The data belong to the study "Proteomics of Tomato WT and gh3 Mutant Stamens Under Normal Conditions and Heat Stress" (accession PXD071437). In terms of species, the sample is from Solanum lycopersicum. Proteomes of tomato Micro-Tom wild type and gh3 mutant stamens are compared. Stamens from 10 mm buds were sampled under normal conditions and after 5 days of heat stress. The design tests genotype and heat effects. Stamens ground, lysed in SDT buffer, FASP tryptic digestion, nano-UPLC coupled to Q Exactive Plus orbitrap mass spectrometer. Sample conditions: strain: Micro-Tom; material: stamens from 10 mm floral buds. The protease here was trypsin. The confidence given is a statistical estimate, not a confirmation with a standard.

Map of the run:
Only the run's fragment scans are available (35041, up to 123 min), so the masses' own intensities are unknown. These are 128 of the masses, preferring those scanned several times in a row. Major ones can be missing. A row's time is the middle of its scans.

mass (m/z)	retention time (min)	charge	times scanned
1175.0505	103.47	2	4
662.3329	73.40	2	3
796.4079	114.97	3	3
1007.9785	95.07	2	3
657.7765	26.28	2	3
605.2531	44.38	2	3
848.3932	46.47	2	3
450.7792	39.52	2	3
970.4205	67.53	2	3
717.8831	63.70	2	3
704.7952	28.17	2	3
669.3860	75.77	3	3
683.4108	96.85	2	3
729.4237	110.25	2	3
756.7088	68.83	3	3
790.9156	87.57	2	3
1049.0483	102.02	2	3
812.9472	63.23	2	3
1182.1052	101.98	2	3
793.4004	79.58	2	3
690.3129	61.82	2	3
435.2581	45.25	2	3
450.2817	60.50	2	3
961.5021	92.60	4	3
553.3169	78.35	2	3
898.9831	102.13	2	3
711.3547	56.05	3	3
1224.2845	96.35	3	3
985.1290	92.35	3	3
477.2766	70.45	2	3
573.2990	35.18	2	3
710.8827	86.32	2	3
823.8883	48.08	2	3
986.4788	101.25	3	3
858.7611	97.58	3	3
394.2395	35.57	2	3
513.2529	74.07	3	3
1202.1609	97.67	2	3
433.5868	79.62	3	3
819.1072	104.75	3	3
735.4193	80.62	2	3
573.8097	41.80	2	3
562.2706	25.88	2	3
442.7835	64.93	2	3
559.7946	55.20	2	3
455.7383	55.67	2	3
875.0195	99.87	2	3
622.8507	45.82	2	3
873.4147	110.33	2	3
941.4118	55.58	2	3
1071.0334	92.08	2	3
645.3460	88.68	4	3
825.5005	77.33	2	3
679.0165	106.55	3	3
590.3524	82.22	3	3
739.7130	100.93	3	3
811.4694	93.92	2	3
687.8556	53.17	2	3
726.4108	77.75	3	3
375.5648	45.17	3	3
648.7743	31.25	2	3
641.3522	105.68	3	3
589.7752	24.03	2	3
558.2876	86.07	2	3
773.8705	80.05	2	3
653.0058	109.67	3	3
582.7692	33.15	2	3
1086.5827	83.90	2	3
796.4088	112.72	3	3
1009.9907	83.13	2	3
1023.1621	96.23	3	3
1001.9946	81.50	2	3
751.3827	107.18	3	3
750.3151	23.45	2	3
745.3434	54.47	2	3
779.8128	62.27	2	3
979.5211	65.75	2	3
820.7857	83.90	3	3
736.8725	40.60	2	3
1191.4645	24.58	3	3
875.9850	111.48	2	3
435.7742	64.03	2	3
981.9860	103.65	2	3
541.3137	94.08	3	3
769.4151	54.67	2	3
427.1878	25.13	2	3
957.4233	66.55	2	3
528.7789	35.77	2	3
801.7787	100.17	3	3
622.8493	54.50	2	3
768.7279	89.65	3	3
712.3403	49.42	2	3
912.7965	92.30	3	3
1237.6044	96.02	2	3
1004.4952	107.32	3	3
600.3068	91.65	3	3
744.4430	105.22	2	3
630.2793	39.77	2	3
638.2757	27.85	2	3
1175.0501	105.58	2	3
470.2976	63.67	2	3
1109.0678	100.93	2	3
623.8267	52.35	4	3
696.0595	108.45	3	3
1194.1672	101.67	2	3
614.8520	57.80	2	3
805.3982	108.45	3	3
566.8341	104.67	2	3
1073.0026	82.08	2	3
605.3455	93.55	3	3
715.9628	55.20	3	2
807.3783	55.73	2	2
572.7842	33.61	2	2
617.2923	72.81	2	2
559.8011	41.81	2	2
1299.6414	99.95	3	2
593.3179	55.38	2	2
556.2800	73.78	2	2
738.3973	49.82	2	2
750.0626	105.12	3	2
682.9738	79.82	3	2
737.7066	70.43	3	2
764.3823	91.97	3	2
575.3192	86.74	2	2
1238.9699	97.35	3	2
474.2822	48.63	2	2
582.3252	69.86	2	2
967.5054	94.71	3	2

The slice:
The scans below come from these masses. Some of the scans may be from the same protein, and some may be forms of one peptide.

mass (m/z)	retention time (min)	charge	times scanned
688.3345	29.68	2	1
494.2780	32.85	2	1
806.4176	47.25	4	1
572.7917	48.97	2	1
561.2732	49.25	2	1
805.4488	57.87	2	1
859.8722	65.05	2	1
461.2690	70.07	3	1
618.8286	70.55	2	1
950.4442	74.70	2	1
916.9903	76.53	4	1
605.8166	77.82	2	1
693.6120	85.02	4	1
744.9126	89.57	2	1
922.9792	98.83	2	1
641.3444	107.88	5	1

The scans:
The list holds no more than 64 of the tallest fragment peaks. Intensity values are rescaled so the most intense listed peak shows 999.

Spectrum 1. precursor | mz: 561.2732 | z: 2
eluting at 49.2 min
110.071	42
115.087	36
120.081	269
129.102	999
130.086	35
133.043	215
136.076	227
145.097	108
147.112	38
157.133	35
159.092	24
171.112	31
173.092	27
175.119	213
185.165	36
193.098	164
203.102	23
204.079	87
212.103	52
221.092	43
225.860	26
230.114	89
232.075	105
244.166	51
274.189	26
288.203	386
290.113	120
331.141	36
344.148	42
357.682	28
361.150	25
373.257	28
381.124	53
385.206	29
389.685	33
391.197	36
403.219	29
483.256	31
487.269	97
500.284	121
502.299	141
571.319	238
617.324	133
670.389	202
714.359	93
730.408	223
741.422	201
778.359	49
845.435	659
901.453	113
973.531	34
Rank 1: GYC(+57.02)AVAPDLR
Posterior probability: 99%
Protein: soluble epoxide hydrolase (K4C2B1)
Peaks accounted for:
| m/z | ion |
|---|---|
| 175.119 | y(1) |
| 288.203 | y(2) |
| 500.284 | y(4) |
| 571.319 | y(5) |
| 670.389 | y(6) |
| 741.422 | y(7) |
| 901.453 | y(8) |
| 221.092 | b(2) |
| 381.124 | b(3) |
| 483.256 | y(4)-17 |
| 193.098 | a(2) |
| 331.141 | int. C(+57.02)AV |
| 133.043 | imm C(cam) |
| 136.076 | imm Y |

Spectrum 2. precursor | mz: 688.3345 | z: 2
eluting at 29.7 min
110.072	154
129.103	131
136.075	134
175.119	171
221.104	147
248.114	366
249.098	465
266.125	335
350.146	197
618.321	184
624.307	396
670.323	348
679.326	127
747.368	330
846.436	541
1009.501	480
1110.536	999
Rank 1: QHTYVETENVR
Posterior probability: 99%
Protein: Coatomer subunit delta (LOC101258202, A0A3Q7IEV2)
Peaks accounted for:
| m/z | ion |
|---|---|
| 175.119 | y(1) |
| 618.321 | y(5) |
| 747.368 | y(6) |
| 846.436 | y(7) |
| 1009.501 | y(8) |
| 1110.536 | y(9) |
| 624.307 | y(10)^2+ |
| 266.125 | b(2) |
| 248.114 | b(2)-18 |
| 249.098 | b(2)-17 |
| 350.146 | b(3)-17 |
| 679.326 | precursor-18^2+ |
| 110.072 | imm H |
| 136.075 | imm Y |

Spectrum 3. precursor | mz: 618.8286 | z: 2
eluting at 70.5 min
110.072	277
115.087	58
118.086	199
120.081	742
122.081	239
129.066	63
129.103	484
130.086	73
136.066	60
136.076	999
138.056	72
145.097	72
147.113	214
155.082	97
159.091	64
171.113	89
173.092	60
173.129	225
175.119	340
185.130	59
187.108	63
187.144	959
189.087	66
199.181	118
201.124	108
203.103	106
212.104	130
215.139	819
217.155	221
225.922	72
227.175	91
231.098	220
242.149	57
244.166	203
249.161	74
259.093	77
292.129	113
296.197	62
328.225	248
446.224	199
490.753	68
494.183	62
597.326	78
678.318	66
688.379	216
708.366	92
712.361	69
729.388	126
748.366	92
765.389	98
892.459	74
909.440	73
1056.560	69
Rank 1: TLLASENYQVV
Posterior probability: 99%
Protein: Coatomer subunit delta (LOC101258202, A0A3Q7IEV2)
Peaks accounted for:
| m/z | ion |
|---|---|
| 118.086 | y(1) |
| 217.155 | y(2) |
| 909.440 | y(8) |
| 215.139 | b(2) |
| 328.225 | b(3) |
| 729.388 | b(7) |
| 892.459 | b(8) |
| 597.326 | b(6)-18 |
| 712.361 | b(7)-17 |
| 187.144 | a(2) |
| 136.076 | imm Y |

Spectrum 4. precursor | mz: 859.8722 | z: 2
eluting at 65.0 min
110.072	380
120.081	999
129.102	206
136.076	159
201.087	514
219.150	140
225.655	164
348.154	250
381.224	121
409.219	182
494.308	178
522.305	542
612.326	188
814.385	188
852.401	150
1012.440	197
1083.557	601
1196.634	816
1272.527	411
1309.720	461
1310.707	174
Rank 1: EAFVEMC(+57.02)ADEYVQK
Posterior probability: 90%
Protein: Geranylgeranyl diphosphate reductase, chloroplastic (LOC101262299, A0A3Q7FSD7)
Peaks accounted for:
| m/z | ion |
|---|---|
| 852.401 | y(7) |
| 1012.440 | y(8) |
| 1272.527 | y(10) |
| 201.087 | b(2) |
| 348.154 | b(3) |
| 129.102 | y(1)-18 |
| 120.081 | imm F |
| 136.076 | imm Y |

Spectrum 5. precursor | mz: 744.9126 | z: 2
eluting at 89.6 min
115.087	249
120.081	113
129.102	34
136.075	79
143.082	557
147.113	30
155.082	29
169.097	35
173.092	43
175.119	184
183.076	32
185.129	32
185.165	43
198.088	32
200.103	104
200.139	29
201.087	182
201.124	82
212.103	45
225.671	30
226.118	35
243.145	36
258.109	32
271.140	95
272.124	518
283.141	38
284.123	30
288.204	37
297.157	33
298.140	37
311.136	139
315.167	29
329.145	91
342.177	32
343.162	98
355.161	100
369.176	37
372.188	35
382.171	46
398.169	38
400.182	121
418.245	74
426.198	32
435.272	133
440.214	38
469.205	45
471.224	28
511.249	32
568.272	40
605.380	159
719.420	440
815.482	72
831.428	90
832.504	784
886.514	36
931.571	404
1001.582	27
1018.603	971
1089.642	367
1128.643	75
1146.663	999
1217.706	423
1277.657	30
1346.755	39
Rank 1: AAEAGASVLNGLFLR
Posterior probability: 99%
Protein: Geranylgeranyl diphosphate reductase, chloroplastic (LOC101262299, A0A3Q7FSD7)
Peaks accounted for:
| m/z | ion |
|---|---|
| 175.119 | y(1) |
| 288.204 | y(2) |
| 435.272 | y(3) |
| 605.380 | y(5) |
| 719.420 | y(6) |
| 832.504 | y(7) |
| 931.571 | y(8) |
| 1018.603 | y(9) |
| 1089.642 | y(10) |
| 1146.663 | y(11) |
| 1217.706 | y(12) |
| 1346.755 | y(13) |
| 143.082 | b(2) |
| 272.124 | b(3) |
| 343.162 | b(4) |
| 400.182 | b(5) |
| 471.224 | b(6) |
| 418.245 | y(3)-17 |
| 815.482 | y(7)-17 |
| 1001.582 | y(9)-17 |
| 1128.643 | y(11)-18 |
| 382.171 | b(5)-18 |
| 115.087 | a(2) |
| 315.167 | a(4) |
| 372.188 | a(5) |
| 173.092 | int. AE-28 |
| 183.076 | int. AE-18 |
| 200.103 | int. AGA |
| 201.087 | int. AE |
| 258.109 | int. EAG |
| 329.145 | int. AEAG |
| 120.081 | imm F |

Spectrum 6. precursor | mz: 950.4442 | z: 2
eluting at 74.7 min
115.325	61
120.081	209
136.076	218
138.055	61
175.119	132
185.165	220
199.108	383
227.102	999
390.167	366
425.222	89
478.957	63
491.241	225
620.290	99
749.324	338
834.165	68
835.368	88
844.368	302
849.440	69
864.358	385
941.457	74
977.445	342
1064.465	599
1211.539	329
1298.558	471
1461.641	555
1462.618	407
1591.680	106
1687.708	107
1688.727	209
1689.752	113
Rank 1: LVPEYSFSLDEEGVC(+57.02)R
Posterior probability: 99%
Protein: Coatomer subunit delta (LOC101258202, A0A3Q7IEV2)
Peaks accounted for:
| m/z | ion |
|---|---|
| 175.119 | y(1) |
| 491.241 | y(4) |
| 620.290 | y(5) |
| 749.324 | y(6) |
| 864.358 | y(7) |
| 977.445 | y(8) |
| 1064.465 | y(9) |
| 1211.539 | y(10) |
| 1298.558 | y(11) |
| 1461.641 | y(12) |
| 1687.708 | y(14) |
| 844.368 | y(14)^2+ |
| 835.368 | y(14)-18^2+ |
| 185.165 | a(2) |
| 941.457 | precursor-18^2+ |
| 199.108 | int. PE-28 |
| 227.102 | int. PE |
| 390.167 | int. PEY |
| 120.081 | imm F |
| 136.076 | imm Y |

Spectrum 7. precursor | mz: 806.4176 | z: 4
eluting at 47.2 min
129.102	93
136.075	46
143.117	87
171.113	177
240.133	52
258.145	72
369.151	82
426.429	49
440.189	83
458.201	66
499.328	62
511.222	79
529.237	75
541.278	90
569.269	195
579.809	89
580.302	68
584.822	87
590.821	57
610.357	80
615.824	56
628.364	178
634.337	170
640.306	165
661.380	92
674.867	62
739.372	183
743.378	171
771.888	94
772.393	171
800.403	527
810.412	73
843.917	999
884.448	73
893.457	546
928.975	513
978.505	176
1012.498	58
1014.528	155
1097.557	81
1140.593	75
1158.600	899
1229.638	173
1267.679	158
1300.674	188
Rank 1: RFGRIC(+57.02)KPLTWAHGDIFLM(+15.99)C(+57.02)LSSSQIL
Posterior probability: 55%
Could also be: anything else - 45%
Protein: Uncharacterized protein (A0A3Q7H041), if the peptide is right
Peaks accounted for:
| m/z | ion |
|---|---|
| 634.337 | y(6) |
| 1158.600 | b(19)^2+ |
| 772.393 | b(6)-18 |

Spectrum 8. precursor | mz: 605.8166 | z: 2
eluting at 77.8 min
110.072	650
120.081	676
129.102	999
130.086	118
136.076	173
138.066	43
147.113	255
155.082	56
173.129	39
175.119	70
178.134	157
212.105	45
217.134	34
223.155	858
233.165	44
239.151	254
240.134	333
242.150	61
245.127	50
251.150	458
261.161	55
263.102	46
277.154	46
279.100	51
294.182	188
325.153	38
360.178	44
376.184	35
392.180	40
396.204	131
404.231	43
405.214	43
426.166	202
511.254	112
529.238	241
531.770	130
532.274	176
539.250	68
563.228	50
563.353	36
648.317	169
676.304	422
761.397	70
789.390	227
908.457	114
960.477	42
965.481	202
Rank 1: HIYDFIQKF
Posterior probability: 99%
Protein: soluble epoxide hydrolase (K4C2B1)
Peaks accounted for:
| m/z | ion |
|---|---|
| 294.182 | y(2) |
| 960.477 | y(7) |
| 251.150 | b(2) |
| 529.238 | b(4) |
| 676.304 | b(5) |
| 789.390 | b(6) |
| 277.154 | y(2)-17 |
| 404.231 | y(3)-18 |
| 405.214 | y(3)-17 |
| 396.204 | b(3)-18 |
| 223.155 | a(2) |
| 761.397 | a(6) |
| 233.165 | int. FI-28 |
| 242.150 | int. IQ |
| 261.161 | int. FI |
| 263.102 | int. DF |
| 376.184 | int. DFI |
| 392.180 | int. IYD |
| 426.166 | int. YDF |
| 539.250 | int. IYDF |
| 110.072 | imm H |
| 120.081 | imm F |
| 136.076 | imm Y |

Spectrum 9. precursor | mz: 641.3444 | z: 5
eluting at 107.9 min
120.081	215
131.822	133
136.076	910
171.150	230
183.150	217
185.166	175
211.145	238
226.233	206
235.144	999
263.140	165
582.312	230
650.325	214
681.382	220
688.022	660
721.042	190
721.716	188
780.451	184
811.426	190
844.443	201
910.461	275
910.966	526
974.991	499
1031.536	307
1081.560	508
Rank 1: YVPLLEEVVVLEGAAHFVNQERPHEISK
Posterior probability: 60%
Could also be: anything else - 40%
Protein: soluble epoxide hydrolase (K4C2B1), if the peptide is right
Peaks accounted for:
| m/z | ion |
|---|---|
| 910.461 | y(16)^2+ |
| 974.991 | y(17)^2+ |
| 650.325 | y(17)^3+ |
| 1031.536 | y(18)^2+ |
| 688.022 | y(18)^3+ |
| 721.042 | y(19)^3+ |
| 263.140 | b(2) |
| 844.443 | b(7) |
| 235.144 | a(2) |
| 183.150 | int. PL-28 |
| 211.145 | int. PL |
| 582.312 | int. PLLEE |
| 681.382 | int. PLLEEV |
| 120.081 | imm F |
| 136.076 | imm Y |
| 910.966 | y(16)^2+ 13C |

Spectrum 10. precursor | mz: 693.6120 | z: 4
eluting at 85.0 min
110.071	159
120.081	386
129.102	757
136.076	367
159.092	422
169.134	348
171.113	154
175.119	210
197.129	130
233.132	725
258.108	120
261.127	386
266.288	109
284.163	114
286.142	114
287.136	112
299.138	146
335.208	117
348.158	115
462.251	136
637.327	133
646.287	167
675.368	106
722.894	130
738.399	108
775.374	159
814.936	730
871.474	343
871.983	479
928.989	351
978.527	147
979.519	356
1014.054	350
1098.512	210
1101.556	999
Rank 1: M(+15.99)ISPSNVAVDIGQTLKPHEYIGMVR
Posterior probability: 99%
Protein: Geranylgeranyl diphosphate reductase, chloroplastic (LOC101262299, A0A3Q7FSD7)
Peaks accounted for:
| m/z | ion |
|---|---|
| 175.119 | y(1) |
| 462.251 | y(4) |
| 738.399 | y(6) |
| 1101.556 | y(9) |
| 814.936 | y(14)^2+ |
| 871.474 | y(15)^2+ |
| 928.989 | y(16)^2+ |
| 978.527 | y(17)^2+ |
| 1014.054 | y(18)^2+ |
| 261.127 | b(2) |
| 348.158 | b(3) |
| 646.287 | b(6) |
| 197.129 | b(2)-64 |
| 284.163 | b(3)-64 |
| 233.132 | a(2) |
| 171.113 | int. VA |
| 286.142 | int. AVD |
| 287.136 | int. GQT |
| 299.138 | int. PSN |
| 110.071 | imm H |
| 136.076 | imm Y |
| 871.983 | y(15)^2+ 13C |

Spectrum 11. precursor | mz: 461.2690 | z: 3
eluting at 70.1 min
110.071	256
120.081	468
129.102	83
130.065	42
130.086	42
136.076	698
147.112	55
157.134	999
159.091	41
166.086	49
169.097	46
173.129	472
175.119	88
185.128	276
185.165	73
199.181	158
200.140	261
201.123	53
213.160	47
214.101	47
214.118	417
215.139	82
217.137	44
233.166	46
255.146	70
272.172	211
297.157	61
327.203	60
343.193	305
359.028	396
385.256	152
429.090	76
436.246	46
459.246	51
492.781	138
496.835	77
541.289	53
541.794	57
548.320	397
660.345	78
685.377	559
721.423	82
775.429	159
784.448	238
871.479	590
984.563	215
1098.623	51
Rank 1: ALVNLSVHYLPR
Posterior probability: 99%
Protein: soluble epoxide hydrolase (K4C2B1)
Peaks accounted for:
| m/z | ion |
|---|---|
| 175.119 | y(1) |
| 272.172 | y(2) |
| 385.256 | y(3) |
| 548.320 | y(4) |
| 685.377 | y(5) |
| 343.193 | y(5)^2+ |
| 784.448 | y(6) |
| 871.479 | y(7) |
| 436.246 | y(7)^2+ |
| 984.563 | y(8) |
| 492.781 | y(8)^2+ |
| 185.128 | b(2) |
| 255.146 | y(2)-17 |
| 541.289 | y(9)-17^2+ |
| 157.134 | a(2) |
| 173.129 | int. LS-28 |
| 185.165 | int. LV-28 |
| 201.123 | int. LS |
| 213.160 | int. LV |
| 214.118 | int. VN |
| 327.203 | int. LVN |
| 110.071 | imm H |
| 136.076 | imm Y |
| 541.794 | y(9)-17^2+ 13C |

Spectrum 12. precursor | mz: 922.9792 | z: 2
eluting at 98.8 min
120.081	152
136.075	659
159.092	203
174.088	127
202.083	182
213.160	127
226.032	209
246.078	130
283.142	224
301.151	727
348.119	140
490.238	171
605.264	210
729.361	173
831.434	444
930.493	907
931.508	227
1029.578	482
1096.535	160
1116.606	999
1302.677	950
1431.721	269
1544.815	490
Rank 1: NSVLEWSVVLIDNSNR
Posterior probability: 99%
Protein: Coatomer subunit delta (LOC101258202, A0A3Q7IEV2)
Peaks accounted for:
| m/z | ion |
|---|---|
| 490.238 | y(4) |
| 605.264 | y(5) |
| 831.434 | y(7) |
| 930.493 | y(8) |
| 1029.578 | y(9) |
| 1116.606 | y(10) |
| 1302.677 | y(11) |
| 1431.721 | y(12) |
| 1544.815 | y(13) |
| 202.083 | b(2) |
| 301.151 | b(3) |
| 729.361 | b(6) |
| 283.142 | b(3)-18 |
| 174.088 | a(2) |
| 213.160 | int. VL |
| 159.092 | imm W |

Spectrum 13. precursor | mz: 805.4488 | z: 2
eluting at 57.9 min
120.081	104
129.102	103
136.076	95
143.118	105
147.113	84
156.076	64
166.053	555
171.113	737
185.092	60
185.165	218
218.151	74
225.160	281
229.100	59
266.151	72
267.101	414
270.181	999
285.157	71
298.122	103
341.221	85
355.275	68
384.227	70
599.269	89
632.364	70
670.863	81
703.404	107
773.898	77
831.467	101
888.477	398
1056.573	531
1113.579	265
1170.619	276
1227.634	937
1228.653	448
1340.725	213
Rank 1: VAVIGGGPAGGAAAETLAK
Posterior probability: 99%
Protein: Geranylgeranyl diphosphate reductase, chloroplastic (LOC101262299, A0A3Q7FSD7)
Peaks accounted for:
| m/z | ion |
|---|---|
| 147.113 | y(1) |
| 218.151 | y(2) |
| 632.364 | y(6) |
| 703.404 | y(7) |
| 831.467 | y(9) |
| 888.477 | y(10) |
| 1056.573 | y(12) |
| 1113.579 | y(13) |
| 1170.619 | y(14) |
| 1227.634 | y(15) |
| 1340.725 | y(16) |
| 670.863 | y(16)^2+ |
| 171.113 | b(2) |
| 270.181 | b(3) |
| 129.102 | y(1)-18 |
| 143.118 | a(2) |
| 285.157 | int. IGGG |
| 341.221 | int. AVIG |

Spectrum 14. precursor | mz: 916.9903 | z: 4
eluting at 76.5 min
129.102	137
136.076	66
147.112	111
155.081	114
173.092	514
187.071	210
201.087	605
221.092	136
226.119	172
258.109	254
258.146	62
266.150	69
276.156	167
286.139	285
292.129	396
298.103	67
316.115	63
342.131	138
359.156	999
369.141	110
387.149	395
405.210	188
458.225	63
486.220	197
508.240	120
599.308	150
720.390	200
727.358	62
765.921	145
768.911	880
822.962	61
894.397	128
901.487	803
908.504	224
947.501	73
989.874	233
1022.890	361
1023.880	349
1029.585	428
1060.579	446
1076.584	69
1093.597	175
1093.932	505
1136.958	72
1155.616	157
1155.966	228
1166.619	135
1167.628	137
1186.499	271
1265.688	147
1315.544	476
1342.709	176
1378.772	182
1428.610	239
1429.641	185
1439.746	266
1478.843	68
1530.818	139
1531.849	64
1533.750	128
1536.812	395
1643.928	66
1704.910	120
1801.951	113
Rank 1: AEGEVIVEDVRPSIGPSKPPAPPPTDPVTLTIEEK
Posterior probability: 90%
Protein: Coatomer subunit delta (LOC101258202, A0A3Q7IEV2)
Peaks accounted for:
| m/z | ion |
|---|---|
| 147.112 | y(1) |
| 276.156 | y(2) |
| 1029.585 | y(9) |
| 1342.709 | y(12) |
| 1439.746 | y(13) |
| 720.390 | y(13)^2+ |
| 1536.812 | y(14) |
| 768.911 | y(14)^2+ |
| 1704.910 | y(16) |
| 1801.951 | y(17) |
| 901.487 | y(17)^2+ |
| 908.504 | y(26)^3+ |
| 989.874 | y(28)^3+ |
| 1022.890 | y(29)^3+ |
| 1060.579 | y(30)^3+ |
| 1093.597 | y(31)^3+ |
| 1155.616 | y(33)^3+ |
| 201.087 | b(2) |
| 258.109 | b(3) |
| 387.149 | b(4) |
| 486.220 | b(5) |
| 599.308 | b(6) |
| 129.102 | y(1)-18 |
| 258.146 | y(2)-18 |
| 369.141 | b(4)-18 |
| 173.092 | a(2) |
| 359.156 | a(4) |
| 458.225 | a(5) |
| 155.081 | int. GP |
| 187.071 | int. EG |
| 266.150 | int. PPA |
| 286.139 | int. GEV |
| 298.103 | int. EGE-18 |
| 316.115 | int. EGE |
| 508.240 | int. PPPTD |
| 1093.932 | y(31)^3+ 13C |
Likely interfering peptide: GYALIEYENFEEAER/2 at m/z 916.92, with b(2) 221.092, b(3) 292.129, b(4) 405.210, y(7) 894.397, y(9) 1186.499, y(10) 1315.544

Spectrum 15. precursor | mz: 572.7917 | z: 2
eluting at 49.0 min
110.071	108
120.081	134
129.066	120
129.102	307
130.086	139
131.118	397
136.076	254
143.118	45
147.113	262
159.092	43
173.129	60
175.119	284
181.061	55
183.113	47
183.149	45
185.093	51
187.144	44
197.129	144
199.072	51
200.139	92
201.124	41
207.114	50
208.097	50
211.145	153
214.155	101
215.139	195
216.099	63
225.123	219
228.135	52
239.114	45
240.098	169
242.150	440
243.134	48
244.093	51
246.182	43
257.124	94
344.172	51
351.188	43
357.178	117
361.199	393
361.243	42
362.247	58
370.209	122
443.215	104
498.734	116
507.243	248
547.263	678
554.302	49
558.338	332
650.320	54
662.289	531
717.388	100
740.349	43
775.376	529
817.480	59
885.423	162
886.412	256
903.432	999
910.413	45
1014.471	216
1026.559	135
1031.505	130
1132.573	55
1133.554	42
Rank 1: IQQIDGEWR
Posterior probability: 99%
Protein: Coatomer subunit delta (LOC101258202, A0A3Q7IEV2)
Peaks accounted for:
| m/z | ion |
|---|---|
| 175.119 | y(1) |
| 361.199 | y(2) |
| 547.263 | y(4) |
| 662.289 | y(5) |
| 775.376 | y(6) |
| 903.432 | y(7) |
| 242.150 | b(2) |
| 370.209 | b(3) |
| 344.172 | y(2)-17 |
| 885.423 | y(7)-18 |
| 886.412 | y(7)-17 |
| 443.215 | y(7)-18^2+ |
| 1014.471 | y(8)-17 |
| 507.243 | y(8)-18^2+ |
| 225.123 | b(2)-17 |
| 214.155 | a(2) |
| 257.124 | int. QQ |
| 357.178 | int. QID |
| 159.092 | imm W |

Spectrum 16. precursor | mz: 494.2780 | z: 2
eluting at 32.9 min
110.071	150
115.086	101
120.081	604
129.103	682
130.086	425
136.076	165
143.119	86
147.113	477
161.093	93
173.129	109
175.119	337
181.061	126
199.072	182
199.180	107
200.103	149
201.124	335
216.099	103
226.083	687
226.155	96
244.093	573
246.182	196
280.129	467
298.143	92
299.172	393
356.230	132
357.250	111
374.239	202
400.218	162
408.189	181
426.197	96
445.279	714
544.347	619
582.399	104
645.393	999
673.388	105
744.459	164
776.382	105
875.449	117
Rank 1: ENVTVAQVK
Posterior probability: 99%
Protein: Coatomer subunit delta (LOC101258202, A0A3Q7IEV2)
Peaks accounted for:
| m/z | ion |
|---|---|
| 147.113 | y(1) |
| 246.182 | y(2) |
| 374.239 | y(3) |
| 445.279 | y(4) |
| 544.347 | y(5) |
| 645.393 | y(6) |
| 744.459 | y(7) |
| 244.093 | b(2) |
| 129.103 | y(1)-18 |
| 130.086 | y(1)-17 |
| 356.230 | y(3)-18 |
| 226.083 | b(2)-18 |
| 426.197 | b(4)-18 |
| 216.099 | a(2) |
| 173.129 | int. VT-28 |
| 200.103 | int. AQ |
| 201.124 | int. VT |
| 299.172 | int. VAQ |
| 400.218 | int. TVAQ |

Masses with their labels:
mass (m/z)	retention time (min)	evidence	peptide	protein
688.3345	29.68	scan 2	QHTYVETENVR	Coatomer subunit delta (A0A3Q7IEV2)
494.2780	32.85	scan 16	ENVTVAQVK	Coatomer subunit delta (A0A3Q7IEV2)
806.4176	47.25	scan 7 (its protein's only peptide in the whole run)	RFGRIC(+57.02)KPLTWAHGDIFLM(+15.99)C(+57.02)LSSSQIL (uncertain)	Uncharacterized protein (A0A3Q7H041), if the peptide is right (rests on one peptide)
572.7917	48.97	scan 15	IQQIDGEWR	Coatomer subunit delta (A0A3Q7IEV2)
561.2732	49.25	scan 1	GYC(+57.02)AVAPDLR	soluble epoxide hydrolase (K4C2B1)
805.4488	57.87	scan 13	VAVIGGGPAGGAAAETLAK	Geranylgeranyl diphosphate reductase, chloroplastic (A0A3Q7FSD7)
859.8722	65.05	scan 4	EAFVEMC(+57.02)ADEYVQK	Geranylgeranyl diphosphate reductase, chloroplastic (A0A3Q7FSD7)
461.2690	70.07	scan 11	ALVNLSVHYLPR	soluble epoxide hydrolase (K4C2B1)
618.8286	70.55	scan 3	TLLASENYQVV	Coatomer subunit delta (A0A3Q7IEV2)
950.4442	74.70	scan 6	LVPEYSFSLDEEGVC(+57.02)R	Coatomer subunit delta (A0A3Q7IEV2)
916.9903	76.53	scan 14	AEGEVIVEDVRPSIGPSKPPAPPPTDPVTLTIEEK	Coatomer subunit delta (A0A3Q7IEV2)
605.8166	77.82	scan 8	HIYDFIQKF	soluble epoxide hydrolase (K4C2B1)
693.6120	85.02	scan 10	M(+15.99)ISPSNVAVDIGQTLKPHEYIGMVR	Geranylgeranyl diphosphate reductase, chloroplastic (A0A3Q7FSD7)
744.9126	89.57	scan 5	AAEAGASVLNGLFLR	Geranylgeranyl diphosphate reductase, chloroplastic (A0A3Q7FSD7)
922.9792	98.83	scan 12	NSVLEWSVVLIDNSNR	Coatomer subunit delta (A0A3Q7IEV2)
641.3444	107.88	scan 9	YVPLLEEVVVLEGAAHFVNQERPHEISK (uncertain)	soluble epoxide hydrolase (K4C2B1), if the peptide is right

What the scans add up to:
- Scans 1, 8 and 11: 3 peptides of soluble epoxide hydrolase (K4C2B1). These scans cover residues 51-60, 124-135 and 313-321 of its 321 residues. Scan 9 may belong here too.
- Scans 2, 3, 6, 12, 14, 15 and 16: 7 peptides of Coatomer subunit delta (LOC101258202, A0A3Q7IEV2). These scans cover residues 45-55, 89-104, 123-131, 259-293, 436-444, 449-464 and 516-526 of its 526 residues.
- Scans 4, 5, 10 and 13: 4 peptides of Geranylgeranyl diphosphate reductase, chloroplastic (LOC101262299, A0A3Q7FSD7). These scans cover residues 55-73, 119-143, 155-169 and 406-419 of its 464 residues.